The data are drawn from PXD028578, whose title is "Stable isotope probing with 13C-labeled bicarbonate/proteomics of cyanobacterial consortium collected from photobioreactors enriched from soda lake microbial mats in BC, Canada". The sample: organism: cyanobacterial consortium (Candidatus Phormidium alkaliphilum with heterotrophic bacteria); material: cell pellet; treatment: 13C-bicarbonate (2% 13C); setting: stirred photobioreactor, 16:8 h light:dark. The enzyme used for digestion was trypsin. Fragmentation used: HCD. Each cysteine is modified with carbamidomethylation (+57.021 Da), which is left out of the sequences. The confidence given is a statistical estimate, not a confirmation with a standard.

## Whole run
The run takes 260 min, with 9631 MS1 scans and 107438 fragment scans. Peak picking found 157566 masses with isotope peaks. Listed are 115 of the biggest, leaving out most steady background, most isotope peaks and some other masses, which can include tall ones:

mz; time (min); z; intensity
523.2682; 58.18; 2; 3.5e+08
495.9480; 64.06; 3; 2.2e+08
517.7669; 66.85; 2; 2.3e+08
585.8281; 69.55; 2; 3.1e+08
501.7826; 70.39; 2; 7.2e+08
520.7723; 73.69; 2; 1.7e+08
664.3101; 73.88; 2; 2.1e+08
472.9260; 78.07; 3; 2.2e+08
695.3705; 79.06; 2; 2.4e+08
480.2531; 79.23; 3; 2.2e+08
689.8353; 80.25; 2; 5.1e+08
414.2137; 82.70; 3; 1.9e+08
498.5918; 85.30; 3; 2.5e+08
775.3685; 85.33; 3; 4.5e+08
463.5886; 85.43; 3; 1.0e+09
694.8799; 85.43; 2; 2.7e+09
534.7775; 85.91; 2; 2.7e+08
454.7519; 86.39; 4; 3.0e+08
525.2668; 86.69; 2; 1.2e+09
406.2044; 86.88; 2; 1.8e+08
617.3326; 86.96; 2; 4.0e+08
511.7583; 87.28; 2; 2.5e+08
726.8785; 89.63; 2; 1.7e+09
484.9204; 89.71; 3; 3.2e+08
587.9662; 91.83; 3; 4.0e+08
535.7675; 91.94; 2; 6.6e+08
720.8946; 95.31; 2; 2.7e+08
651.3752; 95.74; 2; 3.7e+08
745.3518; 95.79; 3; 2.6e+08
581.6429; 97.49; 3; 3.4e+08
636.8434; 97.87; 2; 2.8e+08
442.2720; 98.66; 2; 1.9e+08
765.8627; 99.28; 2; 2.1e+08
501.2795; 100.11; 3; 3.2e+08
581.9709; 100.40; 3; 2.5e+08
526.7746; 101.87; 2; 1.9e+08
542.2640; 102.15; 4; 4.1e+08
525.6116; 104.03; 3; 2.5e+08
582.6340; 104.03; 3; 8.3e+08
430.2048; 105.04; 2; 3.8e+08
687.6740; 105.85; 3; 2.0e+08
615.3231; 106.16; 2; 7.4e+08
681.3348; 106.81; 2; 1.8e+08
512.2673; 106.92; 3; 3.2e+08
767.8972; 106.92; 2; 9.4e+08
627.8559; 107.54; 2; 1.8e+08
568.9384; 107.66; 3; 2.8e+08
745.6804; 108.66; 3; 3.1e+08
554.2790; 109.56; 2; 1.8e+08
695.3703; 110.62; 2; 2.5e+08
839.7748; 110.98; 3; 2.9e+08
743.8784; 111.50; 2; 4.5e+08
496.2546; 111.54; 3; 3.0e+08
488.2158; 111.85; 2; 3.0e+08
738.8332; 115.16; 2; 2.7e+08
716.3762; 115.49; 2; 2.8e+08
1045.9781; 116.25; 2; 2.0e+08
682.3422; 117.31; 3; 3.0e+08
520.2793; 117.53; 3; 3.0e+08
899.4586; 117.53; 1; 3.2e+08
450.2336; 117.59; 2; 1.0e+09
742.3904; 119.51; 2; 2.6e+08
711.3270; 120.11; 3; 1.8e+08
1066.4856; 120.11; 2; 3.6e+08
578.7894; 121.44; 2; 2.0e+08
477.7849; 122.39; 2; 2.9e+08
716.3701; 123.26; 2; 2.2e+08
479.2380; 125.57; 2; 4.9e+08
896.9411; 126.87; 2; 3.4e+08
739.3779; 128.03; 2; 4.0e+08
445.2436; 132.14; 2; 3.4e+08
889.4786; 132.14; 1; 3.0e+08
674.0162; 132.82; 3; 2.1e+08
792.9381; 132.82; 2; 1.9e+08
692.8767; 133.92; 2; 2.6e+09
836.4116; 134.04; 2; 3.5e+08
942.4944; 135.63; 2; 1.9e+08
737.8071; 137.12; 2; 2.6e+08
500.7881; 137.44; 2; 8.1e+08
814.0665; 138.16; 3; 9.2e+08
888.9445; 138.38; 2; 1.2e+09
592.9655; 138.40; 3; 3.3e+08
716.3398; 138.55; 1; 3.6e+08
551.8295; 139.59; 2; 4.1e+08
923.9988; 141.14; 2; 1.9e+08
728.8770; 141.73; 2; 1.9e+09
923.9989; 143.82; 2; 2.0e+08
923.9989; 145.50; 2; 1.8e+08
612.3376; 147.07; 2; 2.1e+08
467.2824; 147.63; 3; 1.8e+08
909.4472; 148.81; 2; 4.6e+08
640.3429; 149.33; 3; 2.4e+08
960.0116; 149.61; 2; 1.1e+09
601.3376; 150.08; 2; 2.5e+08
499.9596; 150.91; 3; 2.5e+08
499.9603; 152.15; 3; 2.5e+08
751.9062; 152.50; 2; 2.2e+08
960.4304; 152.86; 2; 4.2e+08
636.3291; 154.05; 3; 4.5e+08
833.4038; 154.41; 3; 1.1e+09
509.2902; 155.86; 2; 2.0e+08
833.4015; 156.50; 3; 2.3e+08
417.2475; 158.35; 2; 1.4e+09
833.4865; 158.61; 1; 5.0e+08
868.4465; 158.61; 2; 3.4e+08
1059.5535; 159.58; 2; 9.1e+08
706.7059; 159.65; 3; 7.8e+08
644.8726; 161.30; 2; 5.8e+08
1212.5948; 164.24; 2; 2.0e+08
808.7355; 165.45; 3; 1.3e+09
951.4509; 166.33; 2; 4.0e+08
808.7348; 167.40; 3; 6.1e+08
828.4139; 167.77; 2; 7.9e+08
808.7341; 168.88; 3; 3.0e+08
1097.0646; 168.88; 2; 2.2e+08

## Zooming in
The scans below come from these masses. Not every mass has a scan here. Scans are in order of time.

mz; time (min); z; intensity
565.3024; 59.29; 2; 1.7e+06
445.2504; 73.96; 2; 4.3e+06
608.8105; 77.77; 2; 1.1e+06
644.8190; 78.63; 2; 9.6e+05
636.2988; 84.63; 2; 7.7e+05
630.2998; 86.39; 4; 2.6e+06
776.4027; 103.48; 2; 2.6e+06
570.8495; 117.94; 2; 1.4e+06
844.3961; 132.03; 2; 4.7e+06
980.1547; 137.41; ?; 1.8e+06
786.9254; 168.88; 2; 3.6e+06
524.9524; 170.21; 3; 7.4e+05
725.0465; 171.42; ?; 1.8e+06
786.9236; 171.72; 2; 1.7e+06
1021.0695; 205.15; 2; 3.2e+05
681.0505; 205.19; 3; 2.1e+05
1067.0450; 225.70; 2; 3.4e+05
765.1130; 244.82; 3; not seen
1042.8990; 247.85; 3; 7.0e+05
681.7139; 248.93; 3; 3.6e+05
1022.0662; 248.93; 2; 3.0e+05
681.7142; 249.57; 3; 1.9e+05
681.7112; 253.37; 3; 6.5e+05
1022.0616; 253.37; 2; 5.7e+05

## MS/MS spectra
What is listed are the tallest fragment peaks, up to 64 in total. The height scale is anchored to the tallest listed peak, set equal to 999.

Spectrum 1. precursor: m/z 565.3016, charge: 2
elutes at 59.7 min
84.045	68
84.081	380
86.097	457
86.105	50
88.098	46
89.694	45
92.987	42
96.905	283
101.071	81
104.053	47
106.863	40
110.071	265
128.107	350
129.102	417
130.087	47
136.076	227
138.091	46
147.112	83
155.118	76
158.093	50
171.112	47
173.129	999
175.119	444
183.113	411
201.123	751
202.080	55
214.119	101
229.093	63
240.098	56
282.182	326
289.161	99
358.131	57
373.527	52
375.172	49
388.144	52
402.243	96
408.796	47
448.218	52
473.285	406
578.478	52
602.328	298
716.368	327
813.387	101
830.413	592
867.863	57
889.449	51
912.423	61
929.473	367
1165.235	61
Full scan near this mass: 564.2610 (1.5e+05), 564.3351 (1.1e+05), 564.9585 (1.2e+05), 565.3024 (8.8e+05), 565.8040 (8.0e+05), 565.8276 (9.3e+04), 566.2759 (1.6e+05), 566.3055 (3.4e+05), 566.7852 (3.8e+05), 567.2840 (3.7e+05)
First choice: VTVNNEALNR (99%)
Matched peaks: 84.045 -> E-H2O immonium | 86.097 -> L/I immonium | 158.093 -> y1-NH3 | 173.129 -> a2 | 175.119 -> y1 | 183.113 -> b2-H2O | 201.123 -> b2 | 214.119 -> internal VN | 229.093 -> internal NN | 282.182 -> b3-H2O | 289.161 -> y2 | 402.243 -> y3 | 473.285 -> y4 | 602.328 -> y5 | 716.368 -> y6 | 813.387 -> y7-NH3 | 830.413 -> y7 | 929.473 -> y8

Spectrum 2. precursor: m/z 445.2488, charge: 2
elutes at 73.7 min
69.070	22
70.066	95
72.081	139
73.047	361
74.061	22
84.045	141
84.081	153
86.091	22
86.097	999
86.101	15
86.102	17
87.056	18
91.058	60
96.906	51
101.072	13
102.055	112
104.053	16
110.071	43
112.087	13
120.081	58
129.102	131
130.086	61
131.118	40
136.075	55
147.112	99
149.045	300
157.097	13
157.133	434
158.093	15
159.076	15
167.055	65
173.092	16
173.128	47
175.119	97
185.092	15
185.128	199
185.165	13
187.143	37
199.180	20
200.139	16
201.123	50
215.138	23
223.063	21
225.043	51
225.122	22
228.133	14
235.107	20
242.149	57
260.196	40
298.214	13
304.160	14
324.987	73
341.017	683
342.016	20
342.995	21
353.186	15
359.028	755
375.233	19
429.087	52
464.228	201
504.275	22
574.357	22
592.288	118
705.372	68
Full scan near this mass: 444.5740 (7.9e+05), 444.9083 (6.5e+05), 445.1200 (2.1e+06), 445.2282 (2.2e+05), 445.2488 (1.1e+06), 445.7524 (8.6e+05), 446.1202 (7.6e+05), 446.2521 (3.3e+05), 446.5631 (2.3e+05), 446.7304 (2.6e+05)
First choice: AIIQGMTR (90%)
Matched peaks: 74.061 -> T immonium | 84.045 -> Q-NH3 immonium | 86.097 -> L/I immonium | 101.072 -> Q immonium | 104.053 -> M immonium | 112.087 -> R-NH3 immonium | 157.133 -> a2 | 158.093 -> y1-NH3 | 175.119 -> y1 | 185.128 -> b2 | 298.214 -> b3 | 353.186 -> y6 2+ | 464.228 -> y4 | 592.288 -> y5 | 705.372 -> y6

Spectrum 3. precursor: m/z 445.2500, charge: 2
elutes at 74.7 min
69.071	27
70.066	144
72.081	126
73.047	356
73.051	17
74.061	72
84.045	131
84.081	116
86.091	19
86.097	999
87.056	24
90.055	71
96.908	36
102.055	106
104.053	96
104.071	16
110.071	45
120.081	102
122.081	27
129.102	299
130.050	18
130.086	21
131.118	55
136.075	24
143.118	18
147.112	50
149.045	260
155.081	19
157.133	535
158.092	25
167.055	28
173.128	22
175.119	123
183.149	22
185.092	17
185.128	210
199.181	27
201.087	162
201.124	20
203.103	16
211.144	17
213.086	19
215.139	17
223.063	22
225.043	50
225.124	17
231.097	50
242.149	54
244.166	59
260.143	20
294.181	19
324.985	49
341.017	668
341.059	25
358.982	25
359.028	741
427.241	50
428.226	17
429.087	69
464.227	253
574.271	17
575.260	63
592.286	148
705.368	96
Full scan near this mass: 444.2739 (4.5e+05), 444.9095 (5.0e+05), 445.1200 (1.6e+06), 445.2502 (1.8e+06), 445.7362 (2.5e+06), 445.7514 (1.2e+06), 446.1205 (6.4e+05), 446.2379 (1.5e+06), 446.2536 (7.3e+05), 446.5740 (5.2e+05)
The same precursor as scan 2. Shared peaks include scan 2's b2, y1, y4, y5 and y6.
First choice: AIIQGMTR (95%)
Matched peaks: 74.061 -> T immonium | 84.045 -> Q-NH3 immonium | 86.097 -> L/I immonium | 104.053 -> M immonium | 157.133 -> a2 | 158.092 -> y1-NH3 | 175.119 -> y1 | 185.128 -> b2 | 464.227 -> y4 | 574.271 -> y5-H2O | 575.260 -> y5-NH3 | 592.286 -> y5 | 705.368 -> y6

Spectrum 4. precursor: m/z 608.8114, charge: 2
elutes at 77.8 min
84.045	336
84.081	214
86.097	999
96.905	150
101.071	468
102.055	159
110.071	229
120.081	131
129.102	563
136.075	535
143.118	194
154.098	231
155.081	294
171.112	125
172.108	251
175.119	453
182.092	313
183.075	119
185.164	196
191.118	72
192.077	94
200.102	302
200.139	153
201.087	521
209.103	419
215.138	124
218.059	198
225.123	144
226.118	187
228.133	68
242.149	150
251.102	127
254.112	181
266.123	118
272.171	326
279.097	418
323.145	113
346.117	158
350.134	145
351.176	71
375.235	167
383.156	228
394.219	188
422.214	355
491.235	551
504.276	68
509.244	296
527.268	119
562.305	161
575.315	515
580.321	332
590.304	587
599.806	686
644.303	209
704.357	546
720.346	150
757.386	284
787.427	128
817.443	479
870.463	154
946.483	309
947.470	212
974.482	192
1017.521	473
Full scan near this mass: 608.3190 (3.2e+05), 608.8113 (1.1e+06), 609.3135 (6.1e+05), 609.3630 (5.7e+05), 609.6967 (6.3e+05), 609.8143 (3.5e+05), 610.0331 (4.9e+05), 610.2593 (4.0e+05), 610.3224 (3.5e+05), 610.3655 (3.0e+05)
First choice: QAAELEAESIR (99%)
Matched peaks: 84.045 -> E-H2O immonium | 86.097 -> L/I immonium | 101.071 -> a1 | 102.055 -> E immonium | 172.108 -> a2 | 175.119 -> y1 | 182.092 -> b2-H2O | 183.075 -> b2-NH3 | 200.102 -> b2 | 254.112 -> b3-NH3 | 375.235 -> y3 | 383.156 -> b4-NH3 | 504.276 -> y4 | 575.315 -> y5 | 599.806 -> p-H2O 2+ | 704.357 -> y6 | 817.443 -> y7 | 946.483 -> y8 | 1017.521 -> y9

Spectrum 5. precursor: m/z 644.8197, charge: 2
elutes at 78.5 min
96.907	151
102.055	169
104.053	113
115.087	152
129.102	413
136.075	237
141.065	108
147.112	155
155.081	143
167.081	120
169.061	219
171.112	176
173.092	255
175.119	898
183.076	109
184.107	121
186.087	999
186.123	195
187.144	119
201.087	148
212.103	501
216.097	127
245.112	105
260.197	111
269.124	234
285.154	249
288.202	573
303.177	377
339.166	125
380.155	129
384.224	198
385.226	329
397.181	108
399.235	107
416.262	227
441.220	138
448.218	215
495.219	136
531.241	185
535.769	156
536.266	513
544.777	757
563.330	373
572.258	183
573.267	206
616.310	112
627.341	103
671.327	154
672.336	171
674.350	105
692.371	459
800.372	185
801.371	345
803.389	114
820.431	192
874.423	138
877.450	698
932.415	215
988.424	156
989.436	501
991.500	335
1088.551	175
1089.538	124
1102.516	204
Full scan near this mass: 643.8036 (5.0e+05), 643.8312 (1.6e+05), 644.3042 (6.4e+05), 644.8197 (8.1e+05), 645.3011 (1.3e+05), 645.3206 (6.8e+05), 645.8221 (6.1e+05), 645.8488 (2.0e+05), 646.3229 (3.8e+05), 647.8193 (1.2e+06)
First choice: EAPNGQEFIQR (99%)
Matched peaks: 102.055 -> a1 | 173.092 -> a2 | 175.119 -> y1 | 183.076 -> b2-H2O | 201.087 -> b2 | 269.124 -> internal PNG | 303.177 -> y2 | 397.181 -> internal PNGQ | 399.235 -> y3-NH3 | 416.262 -> y3 | 535.769 -> y9-H2O 2+ | 536.266 -> y9-NH3 2+ | 544.777 -> y9 2+ | 563.330 -> y4 | 692.371 -> y5 | 820.431 -> y6 | 877.450 -> y7 | 991.500 -> y8 | 1088.551 -> y9

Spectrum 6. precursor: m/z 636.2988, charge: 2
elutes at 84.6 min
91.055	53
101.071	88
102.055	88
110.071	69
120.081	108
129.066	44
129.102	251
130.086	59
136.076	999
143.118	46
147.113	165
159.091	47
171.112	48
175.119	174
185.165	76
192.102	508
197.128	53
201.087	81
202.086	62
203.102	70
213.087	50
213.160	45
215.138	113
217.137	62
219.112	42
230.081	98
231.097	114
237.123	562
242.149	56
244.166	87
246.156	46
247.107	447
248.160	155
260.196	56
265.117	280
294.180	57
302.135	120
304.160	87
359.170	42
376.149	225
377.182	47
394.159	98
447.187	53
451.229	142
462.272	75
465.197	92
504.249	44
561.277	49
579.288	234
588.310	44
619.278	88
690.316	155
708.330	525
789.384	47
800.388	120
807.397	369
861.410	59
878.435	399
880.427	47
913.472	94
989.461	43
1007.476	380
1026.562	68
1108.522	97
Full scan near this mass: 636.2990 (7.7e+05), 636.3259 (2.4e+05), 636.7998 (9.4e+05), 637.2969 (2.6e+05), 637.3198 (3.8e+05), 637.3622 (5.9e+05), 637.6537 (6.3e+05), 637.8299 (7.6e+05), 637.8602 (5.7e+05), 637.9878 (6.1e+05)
First choice: YTEAVEQFRE (99%)
Matched peaks: 101.071 -> Q immonium | 102.055 -> E immonium | 120.081 -> F immonium | 136.076 -> Y immonium | 143.118 -> internal AV-CO | 171.112 -> internal AV | 201.087 -> internal EA | 203.102 -> internal TE-CO | 213.087 -> internal TE-H2O | 231.097 -> internal TE | 237.123 -> a2 | 247.107 -> b2-H2O | 265.117 -> b2 | 302.135 -> internal TEA | 304.160 -> y2 | 376.149 -> b3-H2O | 394.159 -> b3 | 447.187 -> b4-H2O | 451.229 -> y3 | 465.197 -> b4 | 561.277 -> y4-H2O | 579.288 -> y4 | 690.316 -> y5-H2O | 708.330 -> y5 | 789.384 -> y6-H2O | 807.397 -> y6 | 861.410 -> y7-NH3 | 878.435 -> y7 | 989.461 -> y8-H2O | 1007.476 -> y8 | 1108.522 -> y9

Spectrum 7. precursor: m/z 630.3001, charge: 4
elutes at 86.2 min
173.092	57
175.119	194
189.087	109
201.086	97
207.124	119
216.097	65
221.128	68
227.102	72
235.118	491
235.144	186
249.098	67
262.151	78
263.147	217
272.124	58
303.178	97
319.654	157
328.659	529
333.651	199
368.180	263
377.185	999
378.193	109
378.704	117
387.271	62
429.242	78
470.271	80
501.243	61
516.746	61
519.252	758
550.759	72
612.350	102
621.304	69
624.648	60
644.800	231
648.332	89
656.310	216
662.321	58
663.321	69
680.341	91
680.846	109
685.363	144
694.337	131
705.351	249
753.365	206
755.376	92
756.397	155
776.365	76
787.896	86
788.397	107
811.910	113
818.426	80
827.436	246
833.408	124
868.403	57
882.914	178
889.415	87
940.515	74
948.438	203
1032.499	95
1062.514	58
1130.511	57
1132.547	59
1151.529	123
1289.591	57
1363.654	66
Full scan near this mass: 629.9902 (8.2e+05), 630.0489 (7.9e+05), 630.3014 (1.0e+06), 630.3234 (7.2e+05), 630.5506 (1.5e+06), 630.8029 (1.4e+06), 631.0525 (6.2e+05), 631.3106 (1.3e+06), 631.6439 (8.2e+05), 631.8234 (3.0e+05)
First choice: TSTFNTDRIDHVYVDPHSEGAR via the M+1 peak (90%)
Matched peaks: 175.119 -> y1 | 189.087 -> b2 | 207.124 -> internal PH-CO | 216.097 -> internal NT | 235.118 -> internal PH | 272.124 -> b3-H2O | 303.178 -> y3 | 319.654 -> y6-H2O 2+ | 328.659 -> y6 2+ | 368.180 -> y7-H2O 2+ | 377.185 -> y7 2+ | 501.243 -> y5-H2O | 519.252 -> y5 | 644.800 -> b11 2+ | 656.310 -> y6 | 694.337 -> b12 2+ | 753.365 -> y7 | 882.914 -> b15 2+ | 1151.529 -> b10

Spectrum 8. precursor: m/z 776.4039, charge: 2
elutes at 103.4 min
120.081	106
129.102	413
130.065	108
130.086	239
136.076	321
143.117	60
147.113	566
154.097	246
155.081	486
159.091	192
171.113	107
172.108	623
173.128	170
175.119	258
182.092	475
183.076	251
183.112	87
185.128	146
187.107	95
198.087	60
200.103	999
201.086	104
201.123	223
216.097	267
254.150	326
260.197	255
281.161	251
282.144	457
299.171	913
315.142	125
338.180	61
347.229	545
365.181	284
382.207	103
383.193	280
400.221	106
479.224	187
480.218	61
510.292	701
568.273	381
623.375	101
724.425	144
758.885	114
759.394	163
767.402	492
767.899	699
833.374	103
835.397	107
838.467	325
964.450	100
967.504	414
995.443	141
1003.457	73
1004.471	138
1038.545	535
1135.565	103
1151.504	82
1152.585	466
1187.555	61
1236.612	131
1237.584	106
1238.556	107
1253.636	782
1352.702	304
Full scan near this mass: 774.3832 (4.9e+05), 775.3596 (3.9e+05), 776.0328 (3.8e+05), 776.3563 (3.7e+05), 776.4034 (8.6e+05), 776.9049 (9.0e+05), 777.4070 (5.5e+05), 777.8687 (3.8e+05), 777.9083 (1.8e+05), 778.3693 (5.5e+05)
First choice: QAVTNAENTIYSIK (99%)
Matched peaks: 129.102 -> y1-H2O | 130.086 -> y1-NH3 | 136.076 -> Y immonium | 143.117 -> internal AV-CO | 147.113 -> y1 | 171.113 -> internal AV | 172.108 -> a2 | 173.128 -> internal VT-CO | 182.092 -> b2-H2O | 183.076 -> b2-NH3 | 183.112 -> internal VT-H2O | 198.087 -> internal TN-H2O | 200.103 -> b2 | 201.086 -> internal AE | 201.123 -> internal VT | 216.097 -> internal TN | 260.197 -> y2 | 281.161 -> b3-H2O | 282.144 -> b3-NH3 | 299.171 -> b3 | 347.229 -> y3 | 382.207 -> b4-H2O | 383.193 -> b4-NH3 | 400.221 -> b4 | 510.292 -> y4 | 568.273 -> b6-NH3 | 623.375 -> y5 | 724.425 -> y6 | 767.402 -> p-H2O 2+ | 767.899 -> p-H2O 2+ M+1 | 838.467 -> y7 | 967.504 -> y8 | 1038.545 -> y9 | 1135.565 -> y10-NH3 | 1152.585 -> y10 | 1236.612 -> y11-NH3 | 1253.636 -> y11 | 1352.702 -> y12

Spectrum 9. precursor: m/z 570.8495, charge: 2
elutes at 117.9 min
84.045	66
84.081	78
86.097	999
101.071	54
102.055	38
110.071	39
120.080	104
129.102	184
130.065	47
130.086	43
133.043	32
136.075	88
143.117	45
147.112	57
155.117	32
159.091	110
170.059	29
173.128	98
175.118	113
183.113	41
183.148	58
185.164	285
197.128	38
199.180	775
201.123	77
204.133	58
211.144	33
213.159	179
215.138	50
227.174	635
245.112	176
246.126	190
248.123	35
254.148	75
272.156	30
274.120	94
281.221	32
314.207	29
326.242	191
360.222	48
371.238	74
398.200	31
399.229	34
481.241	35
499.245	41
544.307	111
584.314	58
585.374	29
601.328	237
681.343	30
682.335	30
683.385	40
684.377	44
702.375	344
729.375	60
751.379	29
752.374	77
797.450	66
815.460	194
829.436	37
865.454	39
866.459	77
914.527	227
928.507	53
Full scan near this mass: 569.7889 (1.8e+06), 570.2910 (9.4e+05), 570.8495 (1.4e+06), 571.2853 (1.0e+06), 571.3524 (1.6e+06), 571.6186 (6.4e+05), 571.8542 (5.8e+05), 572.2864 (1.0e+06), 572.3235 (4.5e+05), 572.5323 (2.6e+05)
First choice: LIVLTGPSGVGK (45%) / LIVITGPSGVGK (45%)
Matched peaks (first sequence): 84.081 -> K-NH3 immonium | 86.097 -> L/I immonium | 129.102 -> y1-H2O | 130.086 -> y1-NH3 | 147.112 -> y1 | 185.164 -> internal IV-CO | 197.128 -> internal LT-H2O | 199.180 -> a2 | 204.133 -> y2 | 213.159 -> internal IV | 215.138 -> internal LT | 227.174 -> b2 | 314.207 -> internal VLT | 326.242 -> b3 | 360.222 -> y4 | 398.200 -> internal PSGVG | 399.229 -> y9-H2O 2+ | 544.307 -> y6 | 601.328 -> y7 | 702.375 -> y8 | 797.450 -> y9-H2O | 815.460 -> y9 | 914.527 -> y10

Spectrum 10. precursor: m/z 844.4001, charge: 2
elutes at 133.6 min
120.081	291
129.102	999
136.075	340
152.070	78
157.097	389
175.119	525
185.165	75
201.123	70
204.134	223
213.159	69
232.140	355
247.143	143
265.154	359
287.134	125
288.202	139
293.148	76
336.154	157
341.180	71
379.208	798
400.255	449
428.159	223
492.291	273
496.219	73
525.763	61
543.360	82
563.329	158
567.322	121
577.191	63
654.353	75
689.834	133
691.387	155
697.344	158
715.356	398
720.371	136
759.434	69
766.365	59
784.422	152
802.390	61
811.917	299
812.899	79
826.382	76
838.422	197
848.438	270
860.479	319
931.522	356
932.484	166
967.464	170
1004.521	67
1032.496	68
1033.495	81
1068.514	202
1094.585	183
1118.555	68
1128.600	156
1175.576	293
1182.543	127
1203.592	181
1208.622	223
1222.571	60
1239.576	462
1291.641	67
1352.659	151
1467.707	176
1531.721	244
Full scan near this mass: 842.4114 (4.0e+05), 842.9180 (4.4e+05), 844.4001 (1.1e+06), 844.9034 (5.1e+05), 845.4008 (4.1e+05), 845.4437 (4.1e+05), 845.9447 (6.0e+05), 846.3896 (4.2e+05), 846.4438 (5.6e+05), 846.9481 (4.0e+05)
First choice: SDGGYNYATTDLAALR (99%)
Matched peaks: 136.075 -> Y immonium | 175.119 -> y1 | 288.202 -> y2 | 543.360 -> y5 | 577.191 -> b6-NH3 | 759.434 -> y7 | 860.479 -> y8 | 931.522 -> y9 | 1094.585 -> y10 | 1208.622 -> y11 | 1467.707 -> y14-H2O

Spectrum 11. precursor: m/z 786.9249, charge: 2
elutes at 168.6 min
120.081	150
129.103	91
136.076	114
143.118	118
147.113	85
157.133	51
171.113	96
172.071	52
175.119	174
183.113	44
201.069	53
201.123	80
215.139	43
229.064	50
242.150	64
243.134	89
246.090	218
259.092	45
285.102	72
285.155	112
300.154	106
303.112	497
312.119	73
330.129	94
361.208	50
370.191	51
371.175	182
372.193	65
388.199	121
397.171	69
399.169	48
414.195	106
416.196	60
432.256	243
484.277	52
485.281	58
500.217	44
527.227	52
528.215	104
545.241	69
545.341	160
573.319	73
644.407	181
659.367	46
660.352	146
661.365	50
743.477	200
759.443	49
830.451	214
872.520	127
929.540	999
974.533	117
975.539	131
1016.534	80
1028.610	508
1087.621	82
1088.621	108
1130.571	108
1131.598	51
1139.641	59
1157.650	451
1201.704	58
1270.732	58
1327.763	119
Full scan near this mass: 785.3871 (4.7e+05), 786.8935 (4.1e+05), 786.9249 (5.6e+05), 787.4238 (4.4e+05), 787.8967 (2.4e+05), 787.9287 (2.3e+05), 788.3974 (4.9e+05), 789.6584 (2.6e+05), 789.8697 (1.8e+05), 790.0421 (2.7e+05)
First choice: unknown

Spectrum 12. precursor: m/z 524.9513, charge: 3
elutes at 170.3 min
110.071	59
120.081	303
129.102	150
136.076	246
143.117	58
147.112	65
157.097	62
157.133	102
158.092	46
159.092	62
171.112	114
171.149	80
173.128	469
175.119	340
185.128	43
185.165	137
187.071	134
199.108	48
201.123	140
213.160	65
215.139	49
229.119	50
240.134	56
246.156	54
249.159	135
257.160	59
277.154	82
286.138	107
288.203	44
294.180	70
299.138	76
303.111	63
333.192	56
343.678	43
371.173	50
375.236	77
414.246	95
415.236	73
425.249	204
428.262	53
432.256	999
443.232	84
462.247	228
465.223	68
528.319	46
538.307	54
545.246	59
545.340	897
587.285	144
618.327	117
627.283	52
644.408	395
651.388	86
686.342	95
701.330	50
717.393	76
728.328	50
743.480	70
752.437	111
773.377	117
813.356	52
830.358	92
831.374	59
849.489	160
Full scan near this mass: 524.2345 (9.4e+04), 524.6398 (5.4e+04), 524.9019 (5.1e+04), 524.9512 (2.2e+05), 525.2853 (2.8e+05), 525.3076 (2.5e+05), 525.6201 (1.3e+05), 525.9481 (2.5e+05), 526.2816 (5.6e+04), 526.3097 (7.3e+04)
First choice: not identified

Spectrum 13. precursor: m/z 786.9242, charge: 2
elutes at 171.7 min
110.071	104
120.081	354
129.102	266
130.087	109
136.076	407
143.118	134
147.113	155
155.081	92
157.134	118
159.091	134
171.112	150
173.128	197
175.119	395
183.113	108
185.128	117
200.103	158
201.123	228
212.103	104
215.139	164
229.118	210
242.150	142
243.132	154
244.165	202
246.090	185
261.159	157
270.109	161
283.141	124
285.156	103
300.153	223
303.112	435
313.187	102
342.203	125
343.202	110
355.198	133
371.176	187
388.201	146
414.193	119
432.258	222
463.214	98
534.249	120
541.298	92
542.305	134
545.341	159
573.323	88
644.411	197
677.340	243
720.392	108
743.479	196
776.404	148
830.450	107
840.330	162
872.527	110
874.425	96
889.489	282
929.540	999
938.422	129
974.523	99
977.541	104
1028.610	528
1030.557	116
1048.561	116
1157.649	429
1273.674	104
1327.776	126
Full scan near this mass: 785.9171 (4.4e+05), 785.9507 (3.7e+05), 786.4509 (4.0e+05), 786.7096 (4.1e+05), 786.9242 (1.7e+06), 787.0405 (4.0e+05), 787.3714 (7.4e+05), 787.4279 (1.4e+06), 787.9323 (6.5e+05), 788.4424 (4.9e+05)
First choice: unidentified

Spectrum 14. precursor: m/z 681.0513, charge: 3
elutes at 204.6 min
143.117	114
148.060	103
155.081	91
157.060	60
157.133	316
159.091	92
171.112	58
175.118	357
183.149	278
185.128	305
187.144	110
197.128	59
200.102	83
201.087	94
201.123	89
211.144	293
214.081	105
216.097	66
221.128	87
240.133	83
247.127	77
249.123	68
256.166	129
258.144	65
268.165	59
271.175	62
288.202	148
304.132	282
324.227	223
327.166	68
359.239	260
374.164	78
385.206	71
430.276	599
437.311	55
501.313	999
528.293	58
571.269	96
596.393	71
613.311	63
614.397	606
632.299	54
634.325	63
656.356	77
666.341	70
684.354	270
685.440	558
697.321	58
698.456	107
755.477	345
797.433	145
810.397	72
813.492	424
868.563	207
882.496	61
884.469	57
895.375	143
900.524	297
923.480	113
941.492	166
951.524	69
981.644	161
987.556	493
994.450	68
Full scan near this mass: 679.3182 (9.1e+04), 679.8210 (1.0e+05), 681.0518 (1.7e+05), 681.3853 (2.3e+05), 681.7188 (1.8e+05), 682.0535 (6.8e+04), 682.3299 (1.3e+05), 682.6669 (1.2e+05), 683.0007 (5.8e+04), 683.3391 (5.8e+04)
First choice: LAAEEGLLSGISSGAALAAAIR (99%)
Matched peaks: 143.117 -> internal GL-CO | 157.133 -> a2 | 171.112 -> internal GL | 175.118 -> y1 | 185.128 -> b2 | 200.102 -> internal GAA | 201.087 -> internal AE | 201.123 -> internal LS | 216.097 -> internal SGA | 240.133 -> internal LSG-H2O | 256.166 -> b3 | 258.144 -> internal LSG | 271.175 -> y2-NH3 | 288.202 -> y2 | 359.239 -> y3 | 385.206 -> b4 | 430.276 -> y4 | 501.313 -> y5 | 571.269 -> b6 | 614.397 -> y6 | 656.356 -> a7 | 666.341 -> b7-H2O | 684.354 -> b7 | 685.440 -> y7 | 797.433 -> b8 | 813.492 -> y9 | 884.469 -> b9 | 900.524 -> y10 | 923.480 -> b10-H2O | 941.492 -> b10 | 987.556 -> y11

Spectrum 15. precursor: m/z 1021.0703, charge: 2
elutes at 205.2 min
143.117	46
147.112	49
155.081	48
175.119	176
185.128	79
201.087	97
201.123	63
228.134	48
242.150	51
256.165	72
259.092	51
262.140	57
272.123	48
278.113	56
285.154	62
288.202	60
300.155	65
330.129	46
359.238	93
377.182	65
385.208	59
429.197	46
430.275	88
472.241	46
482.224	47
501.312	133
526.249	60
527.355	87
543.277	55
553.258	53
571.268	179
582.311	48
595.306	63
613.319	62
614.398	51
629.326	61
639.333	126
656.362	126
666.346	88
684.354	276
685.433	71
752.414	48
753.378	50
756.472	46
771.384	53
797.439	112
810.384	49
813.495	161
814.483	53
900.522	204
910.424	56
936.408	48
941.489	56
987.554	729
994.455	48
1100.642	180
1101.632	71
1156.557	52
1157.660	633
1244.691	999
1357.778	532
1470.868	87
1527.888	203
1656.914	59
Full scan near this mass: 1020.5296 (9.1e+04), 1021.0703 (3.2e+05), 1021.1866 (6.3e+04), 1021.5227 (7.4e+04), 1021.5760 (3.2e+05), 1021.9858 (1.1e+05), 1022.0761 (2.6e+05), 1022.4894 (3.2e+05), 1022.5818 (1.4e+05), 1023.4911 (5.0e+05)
The same neutral mass as scan 14, in a different charge state. Shared peaks include that scan's y3, y4, y5, y6, y7, y9, y10 and y11.
First choice: LAAEEGLLSGISSGAALAAAIR (99%)
Matched peaks: 175.119 -> y1 | 185.128 -> b2 | 201.087 -> internal AE | 201.123 -> internal LS | 256.165 -> b3 | 259.092 -> internal EE | 272.123 -> internal AAE | 288.202 -> y2 | 300.155 -> internal EGL | 330.129 -> internal AEE | 359.238 -> y3 | 385.208 -> b4 | 429.197 -> internal EEGL | 430.275 -> y4 | 501.312 -> y5 | 543.277 -> a6 | 553.258 -> b6-H2O | 571.268 -> b6 | 614.398 -> y6 | 656.362 -> a7 | 666.346 -> b7-H2O | 684.354 -> b7 | 685.433 -> y7 | 756.472 -> y8 | 797.439 -> b8 | 813.495 -> y9 | 900.522 -> y10 | 941.489 -> b10 | 987.554 -> y11 | 1100.642 -> y12 | 1157.660 -> y13 | 1244.691 -> y14 | 1357.778 -> y15 | 1470.868 -> y16 | 1527.888 -> y17 | 1656.914 -> y18

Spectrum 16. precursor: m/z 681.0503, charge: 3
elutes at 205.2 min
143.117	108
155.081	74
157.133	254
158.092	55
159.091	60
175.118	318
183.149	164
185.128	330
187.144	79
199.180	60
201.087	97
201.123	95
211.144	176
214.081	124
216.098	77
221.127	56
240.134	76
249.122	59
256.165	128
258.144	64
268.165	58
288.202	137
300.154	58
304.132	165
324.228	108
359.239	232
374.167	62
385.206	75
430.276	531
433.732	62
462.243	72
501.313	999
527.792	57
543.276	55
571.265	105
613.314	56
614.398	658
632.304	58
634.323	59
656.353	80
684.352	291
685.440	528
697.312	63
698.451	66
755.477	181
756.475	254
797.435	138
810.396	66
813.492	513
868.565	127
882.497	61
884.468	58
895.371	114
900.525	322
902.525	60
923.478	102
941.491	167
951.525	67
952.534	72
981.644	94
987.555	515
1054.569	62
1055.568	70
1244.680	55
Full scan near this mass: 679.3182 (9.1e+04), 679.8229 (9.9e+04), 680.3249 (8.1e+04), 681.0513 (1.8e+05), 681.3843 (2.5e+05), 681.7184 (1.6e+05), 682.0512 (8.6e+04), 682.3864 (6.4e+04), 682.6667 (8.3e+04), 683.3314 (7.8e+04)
Same precursor as scan 14. The peaks in common include that scan's y3, y4, y5, y6, y7, y9, y10 and y11.
First choice: LAAEEGLLSGISSGAALAAAIR (99%)
Matched peaks: 157.133 -> a2 | 158.092 -> y1-NH3 | 175.118 -> y1 | 185.128 -> b2 | 201.087 -> internal AE | 201.123 -> internal LS | 216.098 -> internal SGA | 240.134 -> internal LSG-H2O | 256.165 -> b3 | 258.144 -> internal LSG | 288.202 -> y2 | 300.154 -> internal EGL | 359.239 -> y3 | 385.206 -> b4 | 430.276 -> y4 | 501.313 -> y5 | 543.276 -> a6 | 571.265 -> b6 | 614.398 -> y6 | 684.352 -> b7 | 685.440 -> y7 | 756.475 -> y8 | 797.435 -> b8 | 813.492 -> y9 | 884.468 -> b9 | 900.525 -> y10 | 923.478 -> b10-H2O | 941.491 -> b10 | 987.555 -> y11 | 1054.569 -> b11 | 1055.568 -> b11 M+1

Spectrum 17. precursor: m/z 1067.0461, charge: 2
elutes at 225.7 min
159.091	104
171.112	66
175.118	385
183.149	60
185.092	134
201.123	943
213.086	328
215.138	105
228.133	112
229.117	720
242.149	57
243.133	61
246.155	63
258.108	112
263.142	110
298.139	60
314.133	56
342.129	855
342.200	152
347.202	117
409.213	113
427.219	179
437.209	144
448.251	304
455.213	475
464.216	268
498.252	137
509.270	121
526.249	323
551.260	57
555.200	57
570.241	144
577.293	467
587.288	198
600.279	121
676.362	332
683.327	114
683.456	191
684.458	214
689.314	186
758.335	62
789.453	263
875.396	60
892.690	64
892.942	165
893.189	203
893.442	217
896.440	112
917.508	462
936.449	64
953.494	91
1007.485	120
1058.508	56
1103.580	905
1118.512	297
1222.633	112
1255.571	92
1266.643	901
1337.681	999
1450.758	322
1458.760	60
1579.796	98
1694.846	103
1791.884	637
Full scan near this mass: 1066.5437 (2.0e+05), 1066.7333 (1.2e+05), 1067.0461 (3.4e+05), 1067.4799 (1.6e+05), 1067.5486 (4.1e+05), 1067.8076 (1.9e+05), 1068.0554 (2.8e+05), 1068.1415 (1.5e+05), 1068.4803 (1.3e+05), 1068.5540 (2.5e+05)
First choice: DILPDEIAYWQLVETTAR (99%)
Matched peaks: 159.091 -> W immonium | 175.118 -> y1 | 185.092 -> internal PD-CO | 201.123 -> a2 | 213.086 -> internal PD | 215.138 -> internal EI-CO | 229.117 -> b2 | 242.149 -> internal QL | 243.133 -> internal EI | 246.155 -> y2 | 342.129 -> internal PDE | 342.200 -> b3 | 347.202 -> y3 | 448.251 -> y4 | 455.213 -> internal LPDE | 526.249 -> internal PDEIA | 577.293 -> y5 | 676.362 -> y6 | 683.327 -> b6 | 689.314 -> internal PDEIAY | 789.453 -> y7 | 896.440 -> y15 2+ | 917.508 -> y8 | 1103.580 -> y9 | 1266.643 -> y10 | 1337.681 -> y11 | 1450.758 -> y12 | 1579.796 -> y13 | 1694.846 -> y14 | 1791.884 -> y15

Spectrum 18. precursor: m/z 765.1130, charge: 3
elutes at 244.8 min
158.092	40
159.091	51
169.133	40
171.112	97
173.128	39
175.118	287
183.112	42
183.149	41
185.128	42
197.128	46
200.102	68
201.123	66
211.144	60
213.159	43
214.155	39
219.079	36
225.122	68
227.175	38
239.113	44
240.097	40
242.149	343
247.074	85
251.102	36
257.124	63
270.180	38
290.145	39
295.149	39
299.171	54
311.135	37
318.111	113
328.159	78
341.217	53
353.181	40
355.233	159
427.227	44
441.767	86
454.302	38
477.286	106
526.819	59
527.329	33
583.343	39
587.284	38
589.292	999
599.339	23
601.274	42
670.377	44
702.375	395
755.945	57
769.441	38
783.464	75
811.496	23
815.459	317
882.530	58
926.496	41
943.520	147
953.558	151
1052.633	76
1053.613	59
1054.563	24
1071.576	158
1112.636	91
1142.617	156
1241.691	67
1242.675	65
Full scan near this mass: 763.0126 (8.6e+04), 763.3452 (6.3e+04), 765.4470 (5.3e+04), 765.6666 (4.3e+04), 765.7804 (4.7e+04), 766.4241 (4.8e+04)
First choice: IQLVESLVAVVAQQLLPTTDR (99%)
Matched peaks: 158.092 -> y1-NH3 | 171.112 -> internal VA | 173.128 -> internal SL-CO | 175.118 -> y1 | 183.112 -> internal SL-H2O | 183.149 -> internal LP-CO | 200.102 -> internal AQ | 201.123 -> internal SL | 211.144 -> internal LP | 213.159 -> internal LV | 214.155 -> a2 | 225.122 -> b2-NH3 | 227.175 -> internal LL | 242.149 -> b2 | 257.124 -> internal QQ | 270.180 -> internal VAV | 290.145 -> y2 | 295.149 -> y5 2+ | 299.171 -> internal VAQ | 328.159 -> internal AQQ | 341.217 -> internal QLV | 355.233 -> b3 | 427.227 -> internal VAQQ | 454.302 -> b4 | 583.343 -> b5 | 589.292 -> y5 | 670.377 -> b6 | 702.375 -> y6 | 783.464 -> b7 | 815.459 -> y7 | 882.530 -> b8 | 926.496 -> y8-NH3 | 943.520 -> y8 | 953.558 -> b9 | 1052.633 -> b10 | 1071.576 -> y9 | 1142.617 -> y10 | 1241.691 -> y11

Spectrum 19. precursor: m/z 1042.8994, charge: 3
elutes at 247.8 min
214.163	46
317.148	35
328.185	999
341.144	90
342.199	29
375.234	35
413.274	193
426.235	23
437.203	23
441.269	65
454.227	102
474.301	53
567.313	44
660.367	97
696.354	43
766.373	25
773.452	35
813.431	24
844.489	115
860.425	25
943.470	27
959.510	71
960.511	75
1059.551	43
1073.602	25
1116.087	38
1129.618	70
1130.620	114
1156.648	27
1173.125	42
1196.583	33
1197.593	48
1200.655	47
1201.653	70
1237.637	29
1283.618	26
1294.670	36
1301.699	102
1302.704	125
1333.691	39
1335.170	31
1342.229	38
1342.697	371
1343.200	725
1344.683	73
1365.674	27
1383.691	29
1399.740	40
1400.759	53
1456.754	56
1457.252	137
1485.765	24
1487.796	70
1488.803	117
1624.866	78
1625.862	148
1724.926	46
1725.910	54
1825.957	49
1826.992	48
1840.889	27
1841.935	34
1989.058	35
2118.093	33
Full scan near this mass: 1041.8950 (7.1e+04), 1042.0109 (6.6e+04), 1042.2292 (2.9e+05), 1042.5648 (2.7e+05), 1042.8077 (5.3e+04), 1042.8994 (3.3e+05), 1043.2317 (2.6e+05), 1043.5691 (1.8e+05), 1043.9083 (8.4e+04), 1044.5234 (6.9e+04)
First choice: IVDIPN[Deamidated]ELIEYTVHSVTAGIDALGEVTVR via the M+2 peak (80%) / IVDIPNELIEYTVHSVTAGIDALGEVTVR via the M+3 peak (10%)
Matched peaks (first sequence): 328.185 -> b3 | 375.234 -> y3 | 413.274 -> a4 | 441.269 -> b4 | 474.301 -> y4 | 660.367 -> y6 | 773.452 -> y7 | 844.489 -> y8 | 959.510 -> y9 | 960.511 -> y9 M+1 | 1129.618 -> y11 | 1130.620 -> y11 M+1 | 1200.655 -> y12 | 1201.653 -> y12 M+1 | 1283.618 -> b11-NH3 | 1301.699 -> y13 | 1302.704 -> y13 M+1 | 1333.691 -> y25-H2O 2+ | 1342.697 -> y25 2+ | 1343.200 -> y25 2+ M+1 | 1383.691 -> b12-H2O | 1400.759 -> y14 | 1456.754 -> y27 2+ | 1457.252 -> y27 2+ M+1 | 1487.796 -> y15 | 1488.803 -> y15 M+1 | 1624.866 -> y16 | 1625.862 -> y16 M+1

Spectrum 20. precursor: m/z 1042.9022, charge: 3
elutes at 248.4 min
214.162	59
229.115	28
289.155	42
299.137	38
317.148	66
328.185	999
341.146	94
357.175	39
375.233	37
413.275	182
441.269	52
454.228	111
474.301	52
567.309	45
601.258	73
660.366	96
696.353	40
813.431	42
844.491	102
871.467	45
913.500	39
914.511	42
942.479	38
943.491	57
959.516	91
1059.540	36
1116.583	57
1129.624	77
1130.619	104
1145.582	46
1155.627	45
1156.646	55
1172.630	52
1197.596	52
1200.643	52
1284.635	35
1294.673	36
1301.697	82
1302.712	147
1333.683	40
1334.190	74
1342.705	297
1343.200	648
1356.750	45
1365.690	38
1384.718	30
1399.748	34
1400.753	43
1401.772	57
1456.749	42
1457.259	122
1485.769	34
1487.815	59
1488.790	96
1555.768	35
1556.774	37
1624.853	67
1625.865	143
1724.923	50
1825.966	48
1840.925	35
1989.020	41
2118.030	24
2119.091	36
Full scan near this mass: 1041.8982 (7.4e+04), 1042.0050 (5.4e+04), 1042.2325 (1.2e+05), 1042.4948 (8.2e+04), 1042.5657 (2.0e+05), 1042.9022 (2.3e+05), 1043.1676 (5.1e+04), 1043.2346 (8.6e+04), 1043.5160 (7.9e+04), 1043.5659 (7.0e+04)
First choice: IVDIPN[Deamidated]ELIEYTVHSVTAGIDALGEVTVR via the M+2 peak (65%) / IVDIPNELIEYTVHSVTAGIDALGEVTVR via the M+3 peak (25%)
Matched peaks (first sequence): 229.115 -> internal DI | 328.185 -> b3 | 357.175 -> internal AGID | 375.233 -> y3 | 413.275 -> a4 | 441.269 -> b4 | 474.301 -> y4 | 660.366 -> y6 | 844.491 -> y8 | 942.479 -> y9-NH3 | 959.516 -> y9 | 1129.624 -> y11 | 1130.619 -> y11 M+1 | 1200.643 -> y12 | 1301.697 -> y13 | 1333.683 -> y25-H2O 2+ | 1334.190 -> y25-NH3 2+ | 1342.705 -> y25 2+ | 1343.200 -> y25 2+ M+1 | 1400.753 -> y14 | 1456.749 -> y27 2+ | 1457.259 -> y27 2+ M+1 | 1487.815 -> y15 | 1624.853 -> y16 | 1625.865 -> y16 M+1

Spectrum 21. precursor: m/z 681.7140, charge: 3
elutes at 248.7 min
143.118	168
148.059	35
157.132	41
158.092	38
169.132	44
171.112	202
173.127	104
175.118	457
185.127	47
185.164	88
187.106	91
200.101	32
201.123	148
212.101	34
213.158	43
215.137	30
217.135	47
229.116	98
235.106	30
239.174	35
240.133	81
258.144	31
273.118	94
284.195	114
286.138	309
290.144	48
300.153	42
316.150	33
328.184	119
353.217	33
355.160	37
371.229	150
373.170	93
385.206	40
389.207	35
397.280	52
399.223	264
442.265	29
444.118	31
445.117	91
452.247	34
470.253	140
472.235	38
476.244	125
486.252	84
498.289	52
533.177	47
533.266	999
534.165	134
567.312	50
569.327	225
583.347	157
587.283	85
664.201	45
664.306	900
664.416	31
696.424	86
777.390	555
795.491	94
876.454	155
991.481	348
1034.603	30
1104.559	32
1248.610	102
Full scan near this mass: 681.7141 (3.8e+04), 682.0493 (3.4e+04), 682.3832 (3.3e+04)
First choice: VADIVAILGSIDVIMGSVDR (90%)
Matched peaks: 143.118 -> a2 | 157.132 -> internal AI-CO | 158.092 -> y1-NH3 | 171.112 -> b2 | 173.127 -> internal SI-CO | 175.118 -> y1 | 185.127 -> internal AI | 185.164 -> internal IV-CO | 187.106 -> internal SV | 201.123 -> internal SI | 213.158 -> internal IV | 229.116 -> internal DI | 258.144 -> a3 | 273.118 -> y2-NH3 | 284.195 -> internal IVA | 286.138 -> b3 | 290.144 -> y2 | 300.153 -> internal ADI | 316.150 -> internal SID | 328.184 -> internal DIV | 371.229 -> a4 | 373.170 -> internal GSID | 389.207 -> y3 | 397.280 -> internal IVAI | 399.223 -> b4 | 476.244 -> y4 | 498.289 -> b5 | 533.266 -> y5 | 569.327 -> b6 | 664.306 -> y6 | 777.390 -> y7 | 795.491 -> b8 | 876.454 -> y8 | 991.481 -> y9 | 1104.559 -> y10 | 1248.610 -> y12

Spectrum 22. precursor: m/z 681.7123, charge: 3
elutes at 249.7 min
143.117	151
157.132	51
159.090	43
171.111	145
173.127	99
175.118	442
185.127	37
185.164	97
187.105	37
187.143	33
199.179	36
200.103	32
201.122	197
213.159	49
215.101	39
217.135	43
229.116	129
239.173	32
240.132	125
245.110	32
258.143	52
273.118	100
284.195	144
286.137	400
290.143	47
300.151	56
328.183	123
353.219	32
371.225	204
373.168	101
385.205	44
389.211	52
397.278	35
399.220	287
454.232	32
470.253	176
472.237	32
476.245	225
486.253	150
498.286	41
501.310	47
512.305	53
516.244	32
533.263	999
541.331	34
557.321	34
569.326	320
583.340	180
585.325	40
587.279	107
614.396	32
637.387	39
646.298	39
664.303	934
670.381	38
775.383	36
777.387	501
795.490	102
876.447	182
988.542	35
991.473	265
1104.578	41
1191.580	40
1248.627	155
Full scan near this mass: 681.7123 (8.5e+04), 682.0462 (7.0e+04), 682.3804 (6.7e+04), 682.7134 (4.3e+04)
Same precursor as scan 21. The peaks in common include scan 21's y3, y4, y5, y6, y7, y8, y9 and y12.
First choice: VADIVAILGSIDVIMGSVDR (99%)
Matched peaks: 143.117 -> a2 | 157.132 -> internal AI-CO | 171.111 -> b2 | 173.127 -> internal SI-CO | 175.118 -> y1 | 185.127 -> internal AI | 185.164 -> internal IV-CO | 187.105 -> internal SV | 201.122 -> internal SI | 213.159 -> internal IV | 215.101 -> internal DV | 229.116 -> internal DI | 258.143 -> a3 | 273.118 -> y2-NH3 | 284.195 -> internal IVA | 286.137 -> b3 | 290.143 -> y2 | 300.151 -> internal ADI | 328.183 -> internal DIV | 371.225 -> a4 | 373.168 -> internal GSID | 389.211 -> y3 | 397.278 -> internal IVAI | 399.220 -> b4 | 476.245 -> y4 | 498.286 -> b5 | 533.263 -> y5 | 541.331 -> a6 | 569.326 -> b6 | 646.298 -> y6-H2O | 664.303 -> y6 | 777.387 -> y7 | 795.490 -> b8 | 876.447 -> y8 | 991.473 -> y9 | 1248.627 -> y12

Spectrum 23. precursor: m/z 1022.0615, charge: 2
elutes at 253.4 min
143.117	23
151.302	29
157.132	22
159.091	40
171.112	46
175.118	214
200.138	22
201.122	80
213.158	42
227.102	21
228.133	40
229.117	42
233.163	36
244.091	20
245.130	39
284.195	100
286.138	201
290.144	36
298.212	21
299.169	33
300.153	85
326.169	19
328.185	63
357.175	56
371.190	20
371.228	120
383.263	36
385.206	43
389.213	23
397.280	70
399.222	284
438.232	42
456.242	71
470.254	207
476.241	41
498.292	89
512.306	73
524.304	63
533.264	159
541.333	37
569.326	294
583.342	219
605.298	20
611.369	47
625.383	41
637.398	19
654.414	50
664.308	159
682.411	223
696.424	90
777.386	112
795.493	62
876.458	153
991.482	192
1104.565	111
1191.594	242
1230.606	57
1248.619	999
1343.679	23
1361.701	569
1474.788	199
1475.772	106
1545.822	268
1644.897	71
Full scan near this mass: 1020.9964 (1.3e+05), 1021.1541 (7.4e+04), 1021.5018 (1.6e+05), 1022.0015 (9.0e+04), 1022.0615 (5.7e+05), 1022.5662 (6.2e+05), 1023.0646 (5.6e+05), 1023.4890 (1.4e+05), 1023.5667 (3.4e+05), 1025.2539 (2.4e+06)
The same neutral mass as scan 22, at another charge, but 4 min later. Recurring here: scan 22's y3, y4, y5, y6, y7, y8, y9 and y12.
First choice: VADIVAILGSIDVIMGSVDR (99%)
Matched peaks: 143.117 -> a2 | 171.112 -> b2 | 175.118 -> y1 | 201.122 -> internal SI | 213.158 -> internal IV | 229.117 -> internal DI | 245.130 -> internal IM | 284.195 -> internal IVA | 286.138 -> b3 | 290.144 -> y2 | 298.212 -> internal AIL | 300.153 -> internal ADI | 328.185 -> internal DIV | 371.228 -> a4 | 389.213 -> y3 | 397.280 -> internal IVAI | 399.222 -> b4 | 476.241 -> y4 | 498.292 -> b5 | 533.264 -> y5 | 541.333 -> a6 | 569.326 -> b6 | 654.414 -> a7 | 664.308 -> y6 | 682.411 -> b7 | 777.386 -> y7 | 795.493 -> b8 | 876.458 -> y8 | 991.482 -> y9 | 1104.565 -> y10 | 1191.594 -> y11 | 1230.606 -> y12-H2O | 1248.619 -> y12 | 1343.679 -> y13-H2O | 1361.701 -> y13 | 1474.788 -> y14 | 1545.822 -> y15 | 1644.897 -> y16

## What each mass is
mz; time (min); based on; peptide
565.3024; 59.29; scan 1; VTVNNEALNR
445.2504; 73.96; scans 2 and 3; AIIQGMTR
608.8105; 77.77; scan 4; QAAELEAESIR
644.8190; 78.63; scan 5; EAPNGQEFIQR
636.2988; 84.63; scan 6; YTEAVEQFRE
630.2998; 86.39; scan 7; TSTFNTDRIDHVYVDPHSEGAR via the M+1 peak
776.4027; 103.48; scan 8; QAVTNAENTIYSIK
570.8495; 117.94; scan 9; LIVLTGPSGVGK (I or L uncertain)
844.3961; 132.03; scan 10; SDGGYNYATTDLAALR
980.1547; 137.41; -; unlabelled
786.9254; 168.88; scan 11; unlabelled
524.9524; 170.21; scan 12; unlabelled
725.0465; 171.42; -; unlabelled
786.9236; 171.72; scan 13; unlabelled
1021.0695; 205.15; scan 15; LAAEEGLLSGISSGAALAAAIR
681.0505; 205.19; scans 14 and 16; LAAEEGLLSGISSGAALAAAIR
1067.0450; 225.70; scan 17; DILPDEIAYWQLVETTAR
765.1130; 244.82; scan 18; IQLVESLVAVVAQQLLPTTDR
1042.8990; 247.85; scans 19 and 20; IVDIPN[Deamidated]ELIEYTVHSVTAGIDALGEVTVR via the M+2 peak (uncertain)
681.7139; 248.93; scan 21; VADIVAILGSIDVIMGSVDR
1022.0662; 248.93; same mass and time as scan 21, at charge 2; VADIVAILGSIDVIMGSVDR
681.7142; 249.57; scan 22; VADIVAILGSIDVIMGSVDR
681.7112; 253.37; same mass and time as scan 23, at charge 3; VADIVAILGSIDVIMGSVDR
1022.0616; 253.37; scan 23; VADIVAILGSIDVIMGSVDR